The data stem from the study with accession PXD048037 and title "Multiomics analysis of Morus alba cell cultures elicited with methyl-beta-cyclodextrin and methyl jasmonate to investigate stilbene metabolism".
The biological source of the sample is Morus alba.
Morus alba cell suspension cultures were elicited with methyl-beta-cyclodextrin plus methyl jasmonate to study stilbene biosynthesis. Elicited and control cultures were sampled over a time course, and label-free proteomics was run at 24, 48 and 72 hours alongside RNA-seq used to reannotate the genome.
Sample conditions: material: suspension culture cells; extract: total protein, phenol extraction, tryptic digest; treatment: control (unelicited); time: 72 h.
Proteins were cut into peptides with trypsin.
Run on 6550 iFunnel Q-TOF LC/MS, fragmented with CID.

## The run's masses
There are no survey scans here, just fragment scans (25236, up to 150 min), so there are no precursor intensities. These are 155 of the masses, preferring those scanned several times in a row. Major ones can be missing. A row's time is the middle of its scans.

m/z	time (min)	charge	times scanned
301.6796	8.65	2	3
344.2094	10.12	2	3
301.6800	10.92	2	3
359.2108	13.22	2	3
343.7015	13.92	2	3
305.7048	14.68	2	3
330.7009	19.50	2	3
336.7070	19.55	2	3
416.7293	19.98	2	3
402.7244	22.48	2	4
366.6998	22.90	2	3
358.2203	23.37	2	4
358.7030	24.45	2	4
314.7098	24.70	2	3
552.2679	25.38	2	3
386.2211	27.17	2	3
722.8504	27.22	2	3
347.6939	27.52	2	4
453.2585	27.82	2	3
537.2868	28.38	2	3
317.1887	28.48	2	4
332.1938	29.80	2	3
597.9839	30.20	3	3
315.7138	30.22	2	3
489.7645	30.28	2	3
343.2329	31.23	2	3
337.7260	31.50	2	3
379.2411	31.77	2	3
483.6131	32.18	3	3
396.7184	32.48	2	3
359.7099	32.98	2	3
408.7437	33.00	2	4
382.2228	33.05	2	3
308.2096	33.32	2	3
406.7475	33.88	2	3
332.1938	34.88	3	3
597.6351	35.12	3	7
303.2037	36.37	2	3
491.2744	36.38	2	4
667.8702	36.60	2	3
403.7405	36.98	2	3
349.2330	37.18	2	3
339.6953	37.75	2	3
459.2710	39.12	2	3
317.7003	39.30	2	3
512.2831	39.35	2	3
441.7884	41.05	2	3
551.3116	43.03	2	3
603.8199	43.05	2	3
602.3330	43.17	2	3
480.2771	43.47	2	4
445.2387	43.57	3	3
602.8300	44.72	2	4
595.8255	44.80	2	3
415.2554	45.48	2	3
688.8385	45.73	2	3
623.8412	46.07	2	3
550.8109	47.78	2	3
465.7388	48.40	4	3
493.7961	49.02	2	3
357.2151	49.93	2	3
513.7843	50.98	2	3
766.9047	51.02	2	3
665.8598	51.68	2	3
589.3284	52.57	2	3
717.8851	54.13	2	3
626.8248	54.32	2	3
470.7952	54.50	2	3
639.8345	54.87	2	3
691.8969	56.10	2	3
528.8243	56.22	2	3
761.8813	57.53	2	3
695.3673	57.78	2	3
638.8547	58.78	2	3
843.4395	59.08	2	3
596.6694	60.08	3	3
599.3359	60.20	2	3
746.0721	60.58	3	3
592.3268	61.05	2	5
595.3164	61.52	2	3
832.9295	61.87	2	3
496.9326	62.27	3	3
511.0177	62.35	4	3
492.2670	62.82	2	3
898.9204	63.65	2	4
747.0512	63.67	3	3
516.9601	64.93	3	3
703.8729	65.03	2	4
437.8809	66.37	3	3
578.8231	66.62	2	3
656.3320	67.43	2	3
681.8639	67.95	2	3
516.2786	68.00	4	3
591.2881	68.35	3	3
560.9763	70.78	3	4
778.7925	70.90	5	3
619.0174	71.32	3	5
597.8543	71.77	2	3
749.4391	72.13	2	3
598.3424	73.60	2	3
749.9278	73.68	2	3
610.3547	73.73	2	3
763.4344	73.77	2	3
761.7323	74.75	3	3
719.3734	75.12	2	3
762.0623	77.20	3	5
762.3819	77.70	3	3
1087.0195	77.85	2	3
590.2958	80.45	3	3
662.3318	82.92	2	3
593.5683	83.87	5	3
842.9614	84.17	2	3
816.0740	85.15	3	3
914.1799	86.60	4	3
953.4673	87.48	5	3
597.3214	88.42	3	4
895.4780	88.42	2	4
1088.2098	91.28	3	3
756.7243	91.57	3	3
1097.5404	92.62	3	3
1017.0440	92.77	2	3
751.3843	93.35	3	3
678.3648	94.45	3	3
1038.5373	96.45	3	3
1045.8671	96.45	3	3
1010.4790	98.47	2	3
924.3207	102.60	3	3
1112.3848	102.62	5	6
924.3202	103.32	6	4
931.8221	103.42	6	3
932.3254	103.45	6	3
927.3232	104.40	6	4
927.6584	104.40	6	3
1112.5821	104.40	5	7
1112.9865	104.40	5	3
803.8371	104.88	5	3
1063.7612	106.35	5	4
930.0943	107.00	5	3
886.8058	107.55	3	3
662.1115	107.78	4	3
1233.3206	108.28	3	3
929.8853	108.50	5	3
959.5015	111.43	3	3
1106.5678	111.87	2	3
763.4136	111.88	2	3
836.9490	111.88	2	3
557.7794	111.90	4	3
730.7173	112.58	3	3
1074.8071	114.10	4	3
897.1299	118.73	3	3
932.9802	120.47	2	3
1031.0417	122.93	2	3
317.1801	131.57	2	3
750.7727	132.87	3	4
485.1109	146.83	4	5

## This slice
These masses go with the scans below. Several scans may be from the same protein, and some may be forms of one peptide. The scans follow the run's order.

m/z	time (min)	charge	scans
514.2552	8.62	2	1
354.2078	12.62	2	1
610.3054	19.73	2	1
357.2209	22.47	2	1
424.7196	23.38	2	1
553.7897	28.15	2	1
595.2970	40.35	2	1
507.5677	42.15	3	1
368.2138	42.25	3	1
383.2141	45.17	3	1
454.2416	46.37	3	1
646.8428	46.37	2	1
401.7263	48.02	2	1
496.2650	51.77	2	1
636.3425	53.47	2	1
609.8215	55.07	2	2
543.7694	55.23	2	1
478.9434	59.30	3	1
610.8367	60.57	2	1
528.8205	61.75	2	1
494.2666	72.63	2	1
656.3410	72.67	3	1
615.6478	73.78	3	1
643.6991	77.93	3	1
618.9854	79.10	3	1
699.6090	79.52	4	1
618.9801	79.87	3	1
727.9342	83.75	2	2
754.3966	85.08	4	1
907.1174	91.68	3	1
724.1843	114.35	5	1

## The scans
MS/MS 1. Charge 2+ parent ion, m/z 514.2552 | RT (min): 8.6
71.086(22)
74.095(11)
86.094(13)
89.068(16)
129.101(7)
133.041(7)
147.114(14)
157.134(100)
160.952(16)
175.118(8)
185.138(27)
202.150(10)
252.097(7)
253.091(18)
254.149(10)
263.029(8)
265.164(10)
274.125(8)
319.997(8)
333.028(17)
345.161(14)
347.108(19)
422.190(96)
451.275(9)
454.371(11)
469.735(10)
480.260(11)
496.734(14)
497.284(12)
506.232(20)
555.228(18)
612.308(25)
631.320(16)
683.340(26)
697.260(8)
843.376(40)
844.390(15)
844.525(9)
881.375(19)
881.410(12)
Ions assigned: 147.11 y1 +K | 497.28 y4 +HNV | 612.31 y5 +D | 683.34 y6 +A | 843.38 y7 +C(cam) | 422.19 y7 2+ | 345.16 b3 +ALC(cam) | 881.41 b8 | 129.10 y1-H2O | 480.26 y4-NH3 | 469.74 y8-H2O 2+ | 157.13 a2 | 253.09 internal DH | 274.13 internal LC(cam) | 86.09 Imm-L/I
Assignment: ALC(cam)ADHNVK
Probability correct: 0.99
Other candidates: none close

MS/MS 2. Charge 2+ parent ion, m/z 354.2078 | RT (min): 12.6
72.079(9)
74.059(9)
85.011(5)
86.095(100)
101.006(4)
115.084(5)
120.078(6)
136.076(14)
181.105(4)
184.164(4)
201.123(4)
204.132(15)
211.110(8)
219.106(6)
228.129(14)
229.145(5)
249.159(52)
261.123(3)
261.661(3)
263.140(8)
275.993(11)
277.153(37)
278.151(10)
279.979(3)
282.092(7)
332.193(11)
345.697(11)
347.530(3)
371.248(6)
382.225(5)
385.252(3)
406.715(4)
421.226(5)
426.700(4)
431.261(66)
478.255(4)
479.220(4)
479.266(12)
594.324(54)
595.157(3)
Ions assigned: 204.13 y2 +GK | 332.19 y4 +AG | 431.26 y5 +V | 594.32 y6 +Y | 277.15 b2 +IY | 249.16 a2 | 345.70 parent-NH3 2+ | 263.14 internal YV | 86.10 Imm-L/I | 136.08 Imm-Y
Assignment: IYVAGGK
Probability correct: 0.90
Other candidates: none close

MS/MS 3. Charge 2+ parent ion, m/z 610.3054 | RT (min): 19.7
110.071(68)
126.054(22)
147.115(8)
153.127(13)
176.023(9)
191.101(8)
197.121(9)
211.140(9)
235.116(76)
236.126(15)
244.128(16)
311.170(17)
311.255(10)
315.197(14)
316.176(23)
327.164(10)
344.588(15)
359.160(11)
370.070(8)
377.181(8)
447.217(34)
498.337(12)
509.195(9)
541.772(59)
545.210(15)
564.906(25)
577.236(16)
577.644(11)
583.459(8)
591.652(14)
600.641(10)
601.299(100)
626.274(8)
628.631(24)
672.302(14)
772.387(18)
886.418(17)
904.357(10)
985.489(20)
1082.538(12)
Ions assigned: 147.12 y1 +K | 447.22 y4 +AND | 772.39 y7 +PID | 886.42 y8 +N | 985.49 y9 +V | 1082.54 y10 +P | 541.77 y10 2+ | 235.12 b2 +HP | 244.13 y2-H2O | 359.16 y3-NH3 | 545.21 y5-NH3 | 316.18 b3-H2O | 601.30 parent-H2O 2+ | 311.17 internal PVN | 626.27 internal PIDAND | 110.07 Imm-H
Assignment: HPVNPIDANDK
Probability correct: 0.99
Other candidates: none close

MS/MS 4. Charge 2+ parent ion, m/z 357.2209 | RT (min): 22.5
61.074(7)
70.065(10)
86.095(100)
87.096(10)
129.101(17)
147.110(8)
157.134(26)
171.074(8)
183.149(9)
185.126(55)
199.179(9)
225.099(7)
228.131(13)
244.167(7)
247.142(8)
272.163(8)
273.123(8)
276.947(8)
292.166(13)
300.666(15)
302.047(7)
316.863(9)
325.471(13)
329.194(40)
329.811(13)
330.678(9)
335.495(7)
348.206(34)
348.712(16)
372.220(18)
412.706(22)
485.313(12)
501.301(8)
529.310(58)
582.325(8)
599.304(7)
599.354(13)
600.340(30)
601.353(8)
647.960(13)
Ions assigned: 329.19 y3 +PGR | 529.31 y5 +SI | 600.34 y6 +A | 185.13 b2 +LA | 272.16 b3 +S | 582.33 y6-H2O | 292.17 y6-NH3 2+ | 157.13 a2 | 244.17 a3 | 348.71 parent-NH3 2+ | 70.07 Imm-P | 86.10 Imm-L/I
Assignment: LASIPGR
Probability correct: 0.90
Other candidates: none close

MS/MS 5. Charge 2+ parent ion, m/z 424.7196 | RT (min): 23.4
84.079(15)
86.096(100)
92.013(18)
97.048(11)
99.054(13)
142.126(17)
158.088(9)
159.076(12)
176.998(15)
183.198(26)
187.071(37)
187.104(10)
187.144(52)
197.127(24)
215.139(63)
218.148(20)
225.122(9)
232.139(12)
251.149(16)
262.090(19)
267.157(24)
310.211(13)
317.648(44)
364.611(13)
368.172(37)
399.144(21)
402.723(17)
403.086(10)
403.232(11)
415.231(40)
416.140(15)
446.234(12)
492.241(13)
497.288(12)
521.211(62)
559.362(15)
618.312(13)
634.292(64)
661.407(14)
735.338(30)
Ions assigned: 232.14 y2 +GR | 521.21 y4 +C(cam)E | 634.29 y5 +I | 317.65 y5 2+ | 735.34 y6 +T | 368.17 y6 2+ | 215.14 b2 +LT | 158.09 y1-NH3 | 197.13 b2-H2O | 310.21 b3-H2O | 187.14 a2 | 159.08 internal EG-CO | 187.07 internal EG | 86.10 Imm-L/I
Assignment: LTIC(cam)EGR
Probability correct: 0.95
Other candidates: none close

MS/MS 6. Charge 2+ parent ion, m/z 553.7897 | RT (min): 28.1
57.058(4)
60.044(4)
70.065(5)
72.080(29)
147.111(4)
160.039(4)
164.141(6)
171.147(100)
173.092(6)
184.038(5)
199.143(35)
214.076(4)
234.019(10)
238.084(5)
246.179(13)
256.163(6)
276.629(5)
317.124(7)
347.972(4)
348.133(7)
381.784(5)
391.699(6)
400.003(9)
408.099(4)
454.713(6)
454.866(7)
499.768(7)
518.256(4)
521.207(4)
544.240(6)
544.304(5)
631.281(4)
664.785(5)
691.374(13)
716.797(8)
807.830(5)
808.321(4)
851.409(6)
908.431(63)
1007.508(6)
Ions assigned: 147.11 y1 +K | 246.18 y2 +V | 691.37 y6 | 851.41 y7 +C(cam) | 908.43 y8 +G | 454.71 y8 2+ | 1007.51 y9 +V | 199.14 b2 +VV | 256.16 b3 +G | 171.15 a2 | 317.12 internal VGC(cam) | 408.10 internal C(cam)SC(cam) | 60.04 Imm-S | 72.08 Imm-V
Assignment: VVGC(cam)SC(cam)VVVK
Probability correct: 0.99
Other candidates: none close

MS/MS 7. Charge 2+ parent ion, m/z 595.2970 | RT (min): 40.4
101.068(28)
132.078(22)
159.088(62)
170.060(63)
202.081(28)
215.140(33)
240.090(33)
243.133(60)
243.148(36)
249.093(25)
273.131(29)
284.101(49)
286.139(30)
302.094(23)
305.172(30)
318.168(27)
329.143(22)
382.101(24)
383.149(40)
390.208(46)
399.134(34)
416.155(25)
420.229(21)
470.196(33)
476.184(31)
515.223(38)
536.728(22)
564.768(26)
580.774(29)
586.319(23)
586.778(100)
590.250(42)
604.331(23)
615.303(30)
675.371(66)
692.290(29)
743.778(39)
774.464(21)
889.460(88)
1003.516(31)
Ions assigned: 604.33 y6 | 675.37 y7 +A | 889.46 y9 +DV | 1003.52 y10 +N | 416.16 b3 +WND | 515.22 b4 +V | 586.32 y6-H2O | 284.10 b2-NH3 | 399.13 b3-NH3 | 273.13 a2 | 586.78 parent-NH3 2+ | 286.14 internal DVA | 329.14 internal NDV
Assignment: WNDVAGLESAK
Probability correct: 0.99
Other candidates: none close

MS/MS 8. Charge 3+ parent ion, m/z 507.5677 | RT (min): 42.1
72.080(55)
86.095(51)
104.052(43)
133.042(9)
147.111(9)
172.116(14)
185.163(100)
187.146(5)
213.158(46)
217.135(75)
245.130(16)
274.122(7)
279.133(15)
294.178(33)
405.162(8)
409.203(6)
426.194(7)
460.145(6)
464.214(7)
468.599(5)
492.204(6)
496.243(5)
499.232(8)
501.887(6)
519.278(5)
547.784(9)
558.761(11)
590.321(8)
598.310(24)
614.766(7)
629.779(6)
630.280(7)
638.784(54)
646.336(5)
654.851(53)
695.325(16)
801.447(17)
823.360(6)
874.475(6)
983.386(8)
Ions assigned: 147.11 y1 +K | 294.18 y2 +F | 409.20 y3 +D | 558.76 y10 2+ | 638.78 y11 2+ +C(cam) | 695.33 y12 2+ +L | 245.13 b2 +ML | 405.16 b3 +C(cam) | 492.20 b4 +S | 629.78 y11-H2O 2+ | 630.28 y11-NH3 2+ | 217.14 a2 | 501.89 parent-NH3 3+ | 274.12 internal LC(cam) | 72.08 Imm-V | 86.10 Imm-L/I | 104.05 Imm-M | 133.04 Imm-C(cam)
Assignment: MLC(cam)STEGPHVDFK
Probability correct: 0.99
Other candidates: none close

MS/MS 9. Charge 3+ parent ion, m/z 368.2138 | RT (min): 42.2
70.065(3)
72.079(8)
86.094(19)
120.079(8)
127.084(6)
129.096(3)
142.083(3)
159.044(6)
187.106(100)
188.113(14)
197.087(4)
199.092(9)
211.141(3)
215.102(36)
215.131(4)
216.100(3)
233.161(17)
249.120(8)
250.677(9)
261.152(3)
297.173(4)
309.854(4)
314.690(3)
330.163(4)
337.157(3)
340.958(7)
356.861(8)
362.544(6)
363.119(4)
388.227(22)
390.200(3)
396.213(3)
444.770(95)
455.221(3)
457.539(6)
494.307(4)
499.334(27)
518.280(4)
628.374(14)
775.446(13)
Ions assigned: 499.33 y4 | 628.37 y5 +E | 314.69 y5 2+ | 775.45 y6 +F | 388.23 y6 2+ | 444.77 y7 2+ +L | 494.31 y8 2+ +V | 215.10 b2 +DV | 187.11 a2 | 362.54 parent-NH3 3+ | 390.20 internal LFE | 70.07 Imm-P | 72.08 Imm-V | 86.09 Imm-L/I | 120.08 Imm-F
Assignment: DVLFEPVRK
Probability correct: 0.99
Other candidates: none close

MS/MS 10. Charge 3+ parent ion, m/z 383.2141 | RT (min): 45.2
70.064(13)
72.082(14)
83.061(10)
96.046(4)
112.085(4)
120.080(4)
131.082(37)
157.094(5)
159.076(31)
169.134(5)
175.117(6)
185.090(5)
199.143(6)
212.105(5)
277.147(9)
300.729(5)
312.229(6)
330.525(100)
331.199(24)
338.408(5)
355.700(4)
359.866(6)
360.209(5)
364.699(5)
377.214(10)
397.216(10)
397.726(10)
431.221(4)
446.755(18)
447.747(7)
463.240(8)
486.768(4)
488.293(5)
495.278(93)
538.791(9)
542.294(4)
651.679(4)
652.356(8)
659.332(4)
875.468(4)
Ions assigned: 175.12 y1 +R | 397.22 y6 2+ | 446.76 y7 2+ +V | 495.28 y8 2+ +P | 538.79 y9 2+ +S | 159.08 b2 +AS | 542.29 y4-NH3 | 875.47 y7-NH3 | 486.77 y8-NH3 2+ | 131.08 a2 | 377.21 parent-H2O 3+ | 157.09 internal SP-CO | 185.09 internal SP | 659.33 internal PVSFLD | 70.06 Imm-P | 72.08 Imm-V | 112.09 Imm-R-NH3 | 120.08 Imm-F
Assignment: ASPVSFLDRR
Probability correct: 0.99
Other candidates: none close

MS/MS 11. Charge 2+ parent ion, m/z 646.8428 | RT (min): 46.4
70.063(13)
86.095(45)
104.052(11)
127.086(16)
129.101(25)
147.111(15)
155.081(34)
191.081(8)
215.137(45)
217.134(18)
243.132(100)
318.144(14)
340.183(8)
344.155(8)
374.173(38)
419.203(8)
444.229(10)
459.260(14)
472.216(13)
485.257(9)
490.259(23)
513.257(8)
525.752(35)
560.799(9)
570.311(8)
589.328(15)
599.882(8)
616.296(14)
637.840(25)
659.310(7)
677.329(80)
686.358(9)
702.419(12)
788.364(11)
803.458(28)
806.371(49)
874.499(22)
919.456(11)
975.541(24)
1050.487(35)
Ions assigned: 490.26 y4 | 589.33 y5 +V | 702.42 y6 +I | 803.46 y7 +T | 874.50 y8 +A | 975.54 y9 +T | 155.08 b2 +GP | 318.14 b3 +Y | 560.80 y10-H2O 2+ | 472.22 b5-H2O | 127.09 a2 | 637.84 parent-H2O 2+ | 70.06 Imm-P | 86.10 Imm-L/I
Assignment: GPYTATIVSVER
Probability correct: 0.99
Other candidates: none close

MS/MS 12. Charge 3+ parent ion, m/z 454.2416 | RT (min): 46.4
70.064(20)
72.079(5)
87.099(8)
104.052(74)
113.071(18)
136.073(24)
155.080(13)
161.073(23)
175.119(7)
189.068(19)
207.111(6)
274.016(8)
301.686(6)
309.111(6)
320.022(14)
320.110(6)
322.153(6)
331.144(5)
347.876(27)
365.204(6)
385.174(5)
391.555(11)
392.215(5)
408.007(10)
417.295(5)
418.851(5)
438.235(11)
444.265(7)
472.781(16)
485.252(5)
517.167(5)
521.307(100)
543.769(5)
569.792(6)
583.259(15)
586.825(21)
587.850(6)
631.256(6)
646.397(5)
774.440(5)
Ions assigned: 175.12 y1 +R | 646.40 y5 | 774.44 y6 +Q | 444.27 y7 2+ +I | 472.78 y8 2+ +G | 521.31 y9 2+ +P | 586.83 y10 2+ +M | 391.56 y10 3+ | 189.07 b2 +GM | 320.11 b3 +M | 161.07 a2 | 155.08 internal PG | 70.06 Imm-P | 104.05 Imm-M
Assignment: GMMPGIQETLKR
Probability correct: 0.99
Other candidates: none close

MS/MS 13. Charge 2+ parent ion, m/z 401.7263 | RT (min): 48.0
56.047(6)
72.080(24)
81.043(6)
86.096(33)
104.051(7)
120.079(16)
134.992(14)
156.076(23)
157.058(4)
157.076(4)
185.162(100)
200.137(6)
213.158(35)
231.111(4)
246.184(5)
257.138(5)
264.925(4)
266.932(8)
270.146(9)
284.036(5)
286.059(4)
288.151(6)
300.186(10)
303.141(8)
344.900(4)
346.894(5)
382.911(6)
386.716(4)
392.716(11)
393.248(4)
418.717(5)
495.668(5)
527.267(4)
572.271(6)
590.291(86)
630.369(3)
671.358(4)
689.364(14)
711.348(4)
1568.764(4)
Ions assigned: 156.08 y1 +H | 303.14 y2 +F | 590.29 y5 +SSL | 689.36 y6 +V | 213.16 b2 +LV | 300.19 b3 +S | 572.27 y5-H2O | 671.36 y6-H2O | 185.16 a2 | 392.72 parent-H2O 2+ | 288.15 internal SSL | 72.08 Imm-V | 86.10 Imm-L/I | 120.08 Imm-F
Assignment: LVSSLFH
Probability correct: 0.95
Other candidates: none close

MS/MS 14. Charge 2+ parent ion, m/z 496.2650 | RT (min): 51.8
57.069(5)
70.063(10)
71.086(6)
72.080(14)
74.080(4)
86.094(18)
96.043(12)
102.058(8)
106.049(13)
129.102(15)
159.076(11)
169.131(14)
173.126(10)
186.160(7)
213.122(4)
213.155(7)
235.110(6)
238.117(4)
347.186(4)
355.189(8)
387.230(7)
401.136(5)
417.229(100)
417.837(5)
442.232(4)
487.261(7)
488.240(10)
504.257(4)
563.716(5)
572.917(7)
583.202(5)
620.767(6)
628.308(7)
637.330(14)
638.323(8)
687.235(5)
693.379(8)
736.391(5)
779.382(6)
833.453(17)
Ions assigned: 637.33 y5 | 736.39 y6 +V | 833.45 y7 +P | 417.23 y7 2+ | 159.08 b2 +AS | 442.23 b5 +PVS | 238.12 b3-H2O | 487.26 parent-H2O 2+ | 235.11 internal SF | 70.06 Imm-P | 72.08 Imm-V | 86.09 Imm-L/I
Assignment: ASPVSFLDR
Probability correct: 0.95
Other candidates: none close

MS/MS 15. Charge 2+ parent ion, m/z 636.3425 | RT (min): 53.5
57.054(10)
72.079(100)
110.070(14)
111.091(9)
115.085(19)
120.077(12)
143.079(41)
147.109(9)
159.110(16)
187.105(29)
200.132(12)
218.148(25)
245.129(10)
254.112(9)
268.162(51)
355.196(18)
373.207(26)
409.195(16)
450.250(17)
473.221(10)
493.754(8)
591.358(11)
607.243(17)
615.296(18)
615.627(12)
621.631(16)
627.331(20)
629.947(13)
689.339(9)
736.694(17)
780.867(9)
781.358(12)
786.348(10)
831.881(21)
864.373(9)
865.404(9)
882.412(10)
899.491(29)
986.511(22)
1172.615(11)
Ions assigned: 218.15 y2 +AK | 689.34 y6 | 899.49 y8 +PL | 450.25 y8 2+ | 986.51 y9 +S | 493.75 y9 2+ | 1172.62 y11 +SV | 187.11 b2 +VS | 373.21 b4 +VS | 268.16 b3-H2O | 355.20 b4-H2O | 159.11 a2 | 627.33 parent-H2O 2+ | 72.08 Imm-V
Assignment: VSVSPLNLEDAK
Probability correct: 0.90
Other candidates: none close

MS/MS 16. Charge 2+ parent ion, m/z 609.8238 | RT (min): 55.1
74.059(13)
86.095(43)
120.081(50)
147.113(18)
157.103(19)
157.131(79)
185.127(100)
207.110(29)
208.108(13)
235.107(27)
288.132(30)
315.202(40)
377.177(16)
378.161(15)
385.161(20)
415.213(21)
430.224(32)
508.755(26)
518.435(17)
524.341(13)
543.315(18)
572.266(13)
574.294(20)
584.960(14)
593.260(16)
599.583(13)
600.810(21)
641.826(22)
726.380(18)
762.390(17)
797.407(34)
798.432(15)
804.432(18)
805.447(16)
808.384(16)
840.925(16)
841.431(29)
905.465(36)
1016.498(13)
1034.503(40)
Ions assigned: 147.11 y1 +K | 315.20 y3 +PA | 430.22 y4 +D | 543.32 y5 +L | 804.43 y7 +FN | 905.47 y8 +T | 1034.50 y9 +E | 574.29 y10 2+ +L | 185.13 b2 +AL | 415.21 b4 +ET | 1016.50 y9-H2O | 508.76 y9-H2O 2+ | 157.13 a2 | 600.81 parent-H2O 2+ | 378.16 internal ETF | 74.06 Imm-T | 86.10 Imm-L/I | 120.08 Imm-F
Assignment: ALETFNLDPAK
Probability correct: 0.99
Other candidates: none close

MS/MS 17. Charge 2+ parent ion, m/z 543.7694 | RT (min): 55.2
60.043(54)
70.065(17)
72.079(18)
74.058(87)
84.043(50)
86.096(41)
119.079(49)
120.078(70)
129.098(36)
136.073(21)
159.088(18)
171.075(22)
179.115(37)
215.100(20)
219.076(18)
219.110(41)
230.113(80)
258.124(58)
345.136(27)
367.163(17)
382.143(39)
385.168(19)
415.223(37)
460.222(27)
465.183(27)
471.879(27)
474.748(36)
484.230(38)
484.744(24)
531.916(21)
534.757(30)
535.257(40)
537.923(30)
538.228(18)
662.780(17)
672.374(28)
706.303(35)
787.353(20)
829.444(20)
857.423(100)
Ions assigned: 857.42 y7 | 230.11 b2 +TQ | 345.14 b3 +D | 484.23 y8-H2O 2+ | 534.76 parent-H2O 2+ | 535.26 parent-NH3 2+ | 465.18 internal DAMF | 72.08 Imm-V | 84.04 Imm-Q-NH3 | 120.08 Imm-F
Assignment: TQDAMFFVK
Probability correct: 0.80
Other candidates: none close

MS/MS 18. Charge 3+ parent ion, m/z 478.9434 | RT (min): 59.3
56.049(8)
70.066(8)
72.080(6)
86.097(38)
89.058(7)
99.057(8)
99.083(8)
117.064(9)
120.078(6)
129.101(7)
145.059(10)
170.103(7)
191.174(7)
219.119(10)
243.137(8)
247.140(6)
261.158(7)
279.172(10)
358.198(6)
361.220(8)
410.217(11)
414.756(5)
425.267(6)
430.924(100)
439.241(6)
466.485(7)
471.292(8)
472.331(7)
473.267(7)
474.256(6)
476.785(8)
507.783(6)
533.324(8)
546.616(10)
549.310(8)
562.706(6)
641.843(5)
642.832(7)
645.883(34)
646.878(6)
Ions assigned: 472.33 y4 | 476.79 y8 2+ | 533.32 y9 2+ +L | 645.88 y11 2+ +PQ | 430.92 y11 3+ | 145.06 b2 +GS | 117.06 a2 | 473.27 parent-NH3 3+ | 70.07 Imm-P | 86.10 Imm-L/I
Assignment: GSPQLETLHIALR
Probability correct: 0.90
Other candidates: none close

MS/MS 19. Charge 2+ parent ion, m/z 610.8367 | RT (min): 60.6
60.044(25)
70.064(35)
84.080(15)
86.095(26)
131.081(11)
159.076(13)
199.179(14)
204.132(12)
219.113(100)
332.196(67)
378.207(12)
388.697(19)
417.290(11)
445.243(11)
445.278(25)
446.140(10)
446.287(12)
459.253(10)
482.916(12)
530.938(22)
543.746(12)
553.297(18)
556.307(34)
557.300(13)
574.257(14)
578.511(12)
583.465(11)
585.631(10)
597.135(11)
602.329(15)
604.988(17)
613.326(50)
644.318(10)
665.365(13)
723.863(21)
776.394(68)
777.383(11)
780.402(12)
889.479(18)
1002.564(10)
Ions assigned: 204.13 y2 +GK | 459.25 y5 +PGT | 556.31 y6 +P | 613.33 y7 +G | 776.39 y8 +Y | 388.70 y8 2+ | 889.48 y9 +L | 445.24 y9 2+ | 1002.56 y10 +L | 219.11 b2 +AF | 332.20 b3 +L | 445.28 b4 +L | 665.37 b6 +YG | 602.33 parent-NH3 2+ | 131.08 internal GT-CO | 159.08 internal GT | 70.06 Imm-P | 84.08 Imm-K-NH3 | 86.10 Imm-L/I
Assignment: AFLLYGPPGTGK
Probability correct: 0.99
Other candidates: none close

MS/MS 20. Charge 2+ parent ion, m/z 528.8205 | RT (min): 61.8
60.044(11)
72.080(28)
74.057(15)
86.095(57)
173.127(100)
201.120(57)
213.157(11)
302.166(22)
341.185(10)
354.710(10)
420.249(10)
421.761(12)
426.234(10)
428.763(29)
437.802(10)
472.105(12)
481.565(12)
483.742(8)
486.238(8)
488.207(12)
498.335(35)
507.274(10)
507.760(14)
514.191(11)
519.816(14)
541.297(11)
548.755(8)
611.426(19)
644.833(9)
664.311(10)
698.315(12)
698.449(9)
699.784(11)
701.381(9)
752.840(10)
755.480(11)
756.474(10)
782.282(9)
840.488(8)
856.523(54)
Ions assigned: 498.34 y4 | 611.43 y5 +L | 698.45 y6 +S | 755.48 y7 +G | 856.52 y8 +T | 428.76 y8 2+ | 201.12 b2 +SI | 302.17 b3 +T | 420.25 y8-NH3 2+ | 341.19 b4-H2O | 541.30 b6-H2O | 60.04 a1 | 173.13 a2 | 519.82 parent-H2O 2+ | 86.10 Imm-L/I
Assignment: SITGSLPLIR
Probability correct: 0.90
Other candidates: none close

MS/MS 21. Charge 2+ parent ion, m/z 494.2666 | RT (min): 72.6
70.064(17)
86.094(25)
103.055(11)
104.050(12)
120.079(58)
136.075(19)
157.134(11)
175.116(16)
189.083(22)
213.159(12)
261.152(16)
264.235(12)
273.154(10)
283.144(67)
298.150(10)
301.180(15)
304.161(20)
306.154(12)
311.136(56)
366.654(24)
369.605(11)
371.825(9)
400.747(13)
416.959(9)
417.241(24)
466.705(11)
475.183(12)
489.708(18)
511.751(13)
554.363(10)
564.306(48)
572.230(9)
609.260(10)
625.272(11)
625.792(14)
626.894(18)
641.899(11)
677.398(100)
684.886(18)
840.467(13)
Ions assigned: 175.12 y1 +R | 304.16 y2 +E | 417.24 y3 +L | 564.31 y4 +F | 677.40 y5 +L | 840.47 y6 +Y | 311.14 b2 +FY | 283.14 a2 | 86.09 Imm-L/I | 120.08 Imm-F | 136.08 Imm-Y
Assignment: FYLFLER
Probability correct: 0.99
Other candidates: none close

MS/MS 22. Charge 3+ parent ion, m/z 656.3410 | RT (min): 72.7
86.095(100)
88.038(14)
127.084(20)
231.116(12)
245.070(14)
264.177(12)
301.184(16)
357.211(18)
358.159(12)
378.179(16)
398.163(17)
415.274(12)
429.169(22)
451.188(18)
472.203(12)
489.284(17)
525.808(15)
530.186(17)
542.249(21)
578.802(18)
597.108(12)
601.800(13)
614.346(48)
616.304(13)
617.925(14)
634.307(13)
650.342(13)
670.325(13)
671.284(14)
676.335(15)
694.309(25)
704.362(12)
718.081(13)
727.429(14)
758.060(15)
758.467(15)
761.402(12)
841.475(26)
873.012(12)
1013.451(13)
Ions assigned: 301.18 y3 +GPK | 614.35 y6 +AEI | 727.43 y7 +L | 841.48 y8 +N | 429.17 b4 | 542.25 b5 +L | 1013.45 b9 | 704.36 y13-H2O 2+ | 761.40 y14-NH3 2+ | 88.04 a1 | 650.34 parent-H2O 3+ | 358.16 internal DEL | 472.20 internal QVDE | 86.10 Imm-L/I
Assignment: DAQNLQVDELNLAEIGPK
Probability correct: 0.90
Other candidates: none close

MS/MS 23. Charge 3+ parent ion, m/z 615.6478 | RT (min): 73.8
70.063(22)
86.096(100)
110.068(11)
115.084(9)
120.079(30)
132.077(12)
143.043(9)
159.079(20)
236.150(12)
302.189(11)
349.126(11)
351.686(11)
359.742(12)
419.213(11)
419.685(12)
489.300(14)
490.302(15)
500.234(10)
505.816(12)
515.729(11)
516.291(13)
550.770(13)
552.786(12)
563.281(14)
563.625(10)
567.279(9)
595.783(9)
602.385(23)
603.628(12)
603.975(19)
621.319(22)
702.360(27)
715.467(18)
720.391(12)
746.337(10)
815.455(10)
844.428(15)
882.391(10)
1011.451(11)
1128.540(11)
Ions assigned: 621.32 y5 | 720.39 y6 +V | 159.08 b2 +GT | 563.28 b11 2+ | 815.46 y7-H2O | 86.10 Imm-L/I | 110.07 Imm-H
Assignment: GTTDC(cam)LGHVALVTELMK
Probability correct: 0.60
Other candidates: HETADINTFLWGVANR picked at isotope +1, probability 0.15
The fragments do not clearly separate these candidates.

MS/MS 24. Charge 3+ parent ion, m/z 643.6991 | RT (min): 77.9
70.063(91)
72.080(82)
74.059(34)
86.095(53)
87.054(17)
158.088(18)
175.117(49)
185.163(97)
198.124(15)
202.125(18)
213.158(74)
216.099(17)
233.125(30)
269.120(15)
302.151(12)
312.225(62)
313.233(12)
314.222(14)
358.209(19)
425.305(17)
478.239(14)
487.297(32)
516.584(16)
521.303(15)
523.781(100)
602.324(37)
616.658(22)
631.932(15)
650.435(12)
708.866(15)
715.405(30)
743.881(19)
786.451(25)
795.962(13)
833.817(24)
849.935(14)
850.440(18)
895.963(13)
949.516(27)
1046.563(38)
Ions assigned: 175.12 y1 +R | 487.30 y4 +QAI | 602.32 y5 +D | 715.41 y6 +L | 358.21 y6 2+ | 786.45 y7 +A | 949.52 y8 +Y | 1046.56 y9 +P | 523.78 y9 2+ | 213.16 b2 +VL | 312.23 b3 +V | 425.31 b4 +L | 708.87 y13-NH3 2+ | 743.88 y14-H2O 2+ | 850.44 y16-NH3 2+ | 650.44 b7-H2O | 185.16 a2 | 70.06 Imm-P | 72.08 Imm-V | 74.06 Imm-T | 86.10 Imm-L/I | 87.05 Imm-N
Assignment: VLVLAATNTPYALDQAIR
Probability correct: 0.99
Other candidates: none close

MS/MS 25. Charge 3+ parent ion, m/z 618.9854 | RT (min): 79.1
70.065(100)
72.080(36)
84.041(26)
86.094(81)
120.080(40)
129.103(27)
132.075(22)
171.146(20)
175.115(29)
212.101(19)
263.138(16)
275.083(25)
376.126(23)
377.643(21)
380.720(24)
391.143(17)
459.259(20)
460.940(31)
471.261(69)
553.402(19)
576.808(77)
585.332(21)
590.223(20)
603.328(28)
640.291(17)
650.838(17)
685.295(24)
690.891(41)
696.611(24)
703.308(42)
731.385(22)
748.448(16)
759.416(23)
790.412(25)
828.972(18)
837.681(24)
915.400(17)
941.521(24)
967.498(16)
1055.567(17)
Ions assigned: 175.12 y1 +R | 603.33 y4 +IEW | 731.39 y5 +Q | 941.52 y7 +PL | 471.26 y7 2+ | 1055.57 y9 +GG | 576.81 y10 2+ +P | 275.08 b2 +NC(cam) | 376.13 b3 +T | 590.22 b5 +VD | 703.31 b6 +L | 685.30 b6-H2O | 212.10 internal PGG | 70.07 Imm-P | 72.08 Imm-V | 86.09 Imm-L/I
Assignment: NC(cam)TVDLPGGPLQIEWR
Probability correct: 0.90
Other candidates: none close

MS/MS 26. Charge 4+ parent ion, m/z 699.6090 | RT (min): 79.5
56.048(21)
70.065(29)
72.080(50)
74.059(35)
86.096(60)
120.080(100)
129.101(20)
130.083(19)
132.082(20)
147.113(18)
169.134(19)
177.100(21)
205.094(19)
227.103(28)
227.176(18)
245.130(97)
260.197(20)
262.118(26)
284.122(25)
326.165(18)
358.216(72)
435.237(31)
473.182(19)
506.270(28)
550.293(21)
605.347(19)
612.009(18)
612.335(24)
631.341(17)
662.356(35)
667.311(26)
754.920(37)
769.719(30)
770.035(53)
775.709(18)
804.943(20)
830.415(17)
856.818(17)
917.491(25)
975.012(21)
Ions assigned: 435.24 y3 +PYR | 506.27 y4 +A | 605.35 y5 +V | 662.36 y6 +G | 775.71 y22 3+ | 245.13 b2 +IM | 358.22 b3 +L | 70.07 Imm-P | 72.08 Imm-V | 74.06 Imm-T | 86.10 Imm-L/I
Assignment: IMLLPEDNPNATHIMIATGTGVAPYR
Probability correct: 0.90
Other candidates: none close

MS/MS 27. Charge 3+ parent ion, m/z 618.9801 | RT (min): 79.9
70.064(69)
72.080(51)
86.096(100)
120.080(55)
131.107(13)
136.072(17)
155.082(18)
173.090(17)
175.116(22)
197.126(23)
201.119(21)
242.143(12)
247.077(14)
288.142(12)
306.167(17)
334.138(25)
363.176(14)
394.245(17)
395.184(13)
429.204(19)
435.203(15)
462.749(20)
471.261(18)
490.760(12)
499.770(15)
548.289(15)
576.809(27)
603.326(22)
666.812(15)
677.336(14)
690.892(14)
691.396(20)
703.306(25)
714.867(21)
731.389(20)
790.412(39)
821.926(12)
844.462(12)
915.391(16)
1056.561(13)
Same precursor as scan 25. Recurring here: that scan's b6, y1, y4, y5, y7 2+ and y10 2+.
Ions assigned: 175.12 y1 +R | 603.33 y4 +IEW | 731.39 y5 +Q | 844.46 y6 +L | 471.26 y7 2+ +P | 499.77 y8 2+ +G | 576.81 y10 2+ +PG | 703.31 b6 | 462.75 y7-NH3 2+ | 490.76 y8-H2O 2+ | 155.08 internal PG | 70.06 Imm-P | 72.08 Imm-V | 86.10 Imm-L/I
Assignment: NC(cam)TVDLPGGPLQIEWR
Probability correct: 0.90
Other candidates: none close

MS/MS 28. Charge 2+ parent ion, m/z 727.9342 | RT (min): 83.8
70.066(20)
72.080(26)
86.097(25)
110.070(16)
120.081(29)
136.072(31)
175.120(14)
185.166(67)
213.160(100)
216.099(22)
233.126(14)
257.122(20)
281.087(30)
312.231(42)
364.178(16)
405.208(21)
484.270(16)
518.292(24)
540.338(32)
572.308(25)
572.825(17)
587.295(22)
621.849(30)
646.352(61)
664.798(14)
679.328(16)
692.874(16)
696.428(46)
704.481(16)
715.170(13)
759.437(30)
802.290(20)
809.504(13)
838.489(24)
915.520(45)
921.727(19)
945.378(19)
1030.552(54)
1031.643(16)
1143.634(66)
Ions assigned: 175.12 y1 +R | 405.21 y3 +TE | 518.29 y4 +L | 646.35 y5 +Q | 759.44 y6 +I | 915.52 y8 +GV | 1030.55 y9 +D | 1143.63 y10 +L | 621.85 y11 2+ +V | 213.16 b2 +VL | 312.23 b3 +V | 540.34 b5 +LD | 696.43 b7 +GV | 809.50 b8 +I | 185.17 a2 | 72.08 Imm-V | 86.10 Imm-L/I
Assignment: VLVLDGVIQLTER
Probability correct: 0.99
Other candidates: none close

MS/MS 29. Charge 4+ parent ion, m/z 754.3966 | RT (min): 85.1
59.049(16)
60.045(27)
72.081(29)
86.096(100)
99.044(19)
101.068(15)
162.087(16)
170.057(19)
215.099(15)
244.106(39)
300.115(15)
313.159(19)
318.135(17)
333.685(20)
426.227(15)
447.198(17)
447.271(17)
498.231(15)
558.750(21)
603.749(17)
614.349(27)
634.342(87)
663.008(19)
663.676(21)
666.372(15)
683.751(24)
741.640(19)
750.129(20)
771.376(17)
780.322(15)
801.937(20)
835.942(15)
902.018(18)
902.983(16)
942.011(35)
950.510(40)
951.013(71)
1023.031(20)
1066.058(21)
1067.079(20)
Ions assigned: 666.37 y5 | 333.69 y5 2+ | 614.35 y10 2+ | 950.51 y16 2+ | 663.01 y17 3+ +S | 1066.06 y19 2+ +SG | 244.11 b2 +WG | 771.38 b7 | 942.01 y16-NH3 2+ | 750.13 parent-NH3 4+ | 60.05 Imm-S | 72.08 Imm-V | 86.10 Imm-L/I | 951.01 y16 2+ isotope
Assignment: WGVNVQSLSGSPSNFQVYTALLKPHER
Probability correct: 0.90
Other candidates: none close

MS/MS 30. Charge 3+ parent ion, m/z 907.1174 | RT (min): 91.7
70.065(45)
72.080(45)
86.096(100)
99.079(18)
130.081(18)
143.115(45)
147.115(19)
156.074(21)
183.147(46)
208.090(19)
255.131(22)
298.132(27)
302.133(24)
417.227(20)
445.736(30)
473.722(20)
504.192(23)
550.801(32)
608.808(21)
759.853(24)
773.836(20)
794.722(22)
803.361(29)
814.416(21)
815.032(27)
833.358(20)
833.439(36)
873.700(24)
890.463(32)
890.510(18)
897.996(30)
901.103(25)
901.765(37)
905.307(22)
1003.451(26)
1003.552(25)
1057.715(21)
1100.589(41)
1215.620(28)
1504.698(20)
Ions assigned: 147.12 y1 +K | 833.44 y7 | 417.23 y7 2+ | 890.46 y8 +G | 445.74 y8 2+ | 1003.55 y9 +I | 1100.59 y10 +P | 550.80 y10 2+ | 833.36 b8 | 1215.62 b12 | 1504.70 b15 +DSS | 143.12 a2 | 901.10 parent-H2O 3+ | 302.13 internal VDS | 70.07 Imm-P | 72.08 Imm-V | 86.10 Imm-L/I
Assignment: AVPEGTYDAVIVDSSDPIGPAEELFK
Probability correct: 0.90
Other candidates: none close

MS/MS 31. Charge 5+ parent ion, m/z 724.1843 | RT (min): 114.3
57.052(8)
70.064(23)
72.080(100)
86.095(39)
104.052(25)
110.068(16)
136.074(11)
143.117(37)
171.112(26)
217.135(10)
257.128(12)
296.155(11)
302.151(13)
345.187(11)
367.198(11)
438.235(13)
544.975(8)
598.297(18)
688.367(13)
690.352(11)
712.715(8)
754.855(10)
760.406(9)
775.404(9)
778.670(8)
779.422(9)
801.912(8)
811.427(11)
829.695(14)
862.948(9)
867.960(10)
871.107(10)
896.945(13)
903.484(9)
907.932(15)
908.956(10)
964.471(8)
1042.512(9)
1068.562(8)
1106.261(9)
Ions assigned: 688.37 y6 | 907.93 y16 2+ | 964.47 y17 2+ +I | 1042.51 y19 2+ +GV | 171.11 b2 +AV | 302.15 b3 +M | 143.12 a2 | 70.06 Imm-P | 72.08 Imm-V | 86.10 Imm-L/I | 104.05 Imm-M | 136.07 Imm-Y
Assignment: AVMLADIAHISGLVAAGVIPSPFEYADVVTTTTHK plus a sodium ion in place of a proton (+21.982 Da), site not determined
Probability correct: 0.40
Other candidates: none close

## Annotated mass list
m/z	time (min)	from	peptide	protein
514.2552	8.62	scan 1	ALC(cam)ADHNVK	40S ribosomal protein S12 (W9RC98)
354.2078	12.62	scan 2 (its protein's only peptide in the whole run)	IYVAGGK	F-box/kelch-repeat protein (W9SF98) (rests on one peptide)
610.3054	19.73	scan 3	HPVNPIDANDK	spermidine synthase (W9S1V8)
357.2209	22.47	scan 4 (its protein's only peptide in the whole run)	LASIPGR	Uncharacterized protein (W9QUK0) (rests on one peptide)
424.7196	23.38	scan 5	LTIC(cam)EGR	Altered inheritance of mitochondria protein 32 (W9SPZ8)
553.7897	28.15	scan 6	VVGC(cam)SC(cam)VVVK	40S ribosomal protein S12 (W9RC98)
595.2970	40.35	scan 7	WNDVAGLESAK	Vacuolar protein sorting-associated protein 4 (W9QRN7)
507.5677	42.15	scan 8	MLC(cam)STEGPHVDFK	spermidine synthase (W9S1V8)
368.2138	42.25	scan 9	DVLFEPVRK	Vacuolar protein sorting-associated protein 4 (W9QRN7)
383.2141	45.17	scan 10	ASPVSFLDRR	diaminopimelate epimerase (W9REY5)
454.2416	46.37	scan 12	GMMPGIQETLKR	Ferredoxin--NADP reductase, chloroplastic (W9R7S9)
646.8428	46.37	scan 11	GPYTATIVSVER	Ferredoxin--NADP reductase, chloroplastic (W9R7S9)
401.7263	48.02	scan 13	LVSSLFH	Vacuolar protein sorting-associated protein 4 (W9QRN7)
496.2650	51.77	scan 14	ASPVSFLDR	diaminopimelate epimerase (W9REY5)
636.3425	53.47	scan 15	VSVSPLNLEDAK	Ferredoxin--NADP reductase, chloroplastic (W9R7S9)
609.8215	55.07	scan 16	ALETFNLDPAK	Serine hydroxymethyltransferase (W9RZN3)
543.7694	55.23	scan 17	TQDAMFFVK (uncertain)	Vacuolar protein sorting-associated protein 4 (W9QRN7), if the peptide is right
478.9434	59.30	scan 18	GSPQLETLHIALR	Protein TolB (W9RDL6)
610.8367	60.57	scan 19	AFLLYGPPGTGK	Vacuolar protein sorting-associated protein 4 (W9QRN7)
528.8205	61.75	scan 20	SITGSLPLIR	Acetylornithine deacetylase (W9SCS1)
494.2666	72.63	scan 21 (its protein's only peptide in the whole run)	FYLFLER	sucrose-phosphate phosphatase (W9SD97) (rests on one peptide)
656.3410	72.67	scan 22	DAQNLQVDELNLAEIGPK	diaminopimelate epimerase (W9REY5)
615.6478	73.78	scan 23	GTTDC(cam)LGHVALVTELMK (uncertain)	Acetylornithine deacetylase (W9SCS1), if the peptide is right
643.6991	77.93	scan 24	VLVLAATNTPYALDQAIR	Vacuolar protein sorting-associated protein 4 (W9QRN7)
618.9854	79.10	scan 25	NC(cam)TVDLPGGPLQIEWR	diaminopimelate epimerase (W9REY5)
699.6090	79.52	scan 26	IMLLPEDNPNATHIMIATGTGVAPYR	Ferredoxin--NADP reductase, chloroplastic (W9R7S9)
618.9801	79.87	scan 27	NC(cam)TVDLPGGPLQIEWR	diaminopimelate epimerase (W9REY5)
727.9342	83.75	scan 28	VLVLDGVIQLTER	spermidine synthase (W9S1V8)
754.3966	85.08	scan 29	WGVNVQSLSGSPSNFQVYTALLKPHER	Serine hydroxymethyltransferase (W9RZN3)
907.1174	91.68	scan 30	AVPEGTYDAVIVDSSDPIGPAEELFK	spermidine synthase (W9S1V8)
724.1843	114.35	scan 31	AVMLADIAHISGLVAAGVIPSPFEYADVVTTTTHK with a sodium ion in place of a proton (+21.982 Da) (unlocalised) (only a guess)	Serine hydroxymethyltransferase (W9RZN3), if the peptide is right

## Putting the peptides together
- Scans 1 and 6: 2 peptides of 40S ribosomal protein S12 (L484_003301, W9RC98, Morus notabilis). These scans cover residues 56-64 and 92-101 of its 120 residues.
- Scans 3, 8, 28 and 30: 4 peptides of spermidine synthase (L484_027798, W9S1V8, Morus notabilis). These scans cover residues 91-103, 191-216 and 280-303 of its 334 residues.
- Scans 7, 9, 13, 19 and 24: 5 peptides of Vacuolar protein sorting-associated protein 4 (L484_022368, W9QRN7, Morus notabilis). These scans cover residues 130-140, 166-177, 211-217, 269-286 and 344-352 of its 434 residues. Scan 17 may belong here too.
- Scans 10, 14, 22, 25 and 27: 4 peptides of diaminopimelate epimerase (L484_008907, W9REY5, Morus notabilis). These scans cover residues 61-70, 246-263 and 322-337 of its 359 residues.
- Scans 11, 12, 15 and 26: 4 peptides of Ferredoxin--NADP reductase, chloroplastic (L484_026009, W9R7S9, Morus notabilis). These scans cover residues 87-98, 109-120, 233-258 and 355-366 of its 393 residues.
- Scans 16 and 29: 2 peptides of Serine hydroxymethyltransferase (L484_025550, W9RZN3, Morus notabilis). These scans cover residues 111-148 of its 351 residues. Scan 31 may belong here too.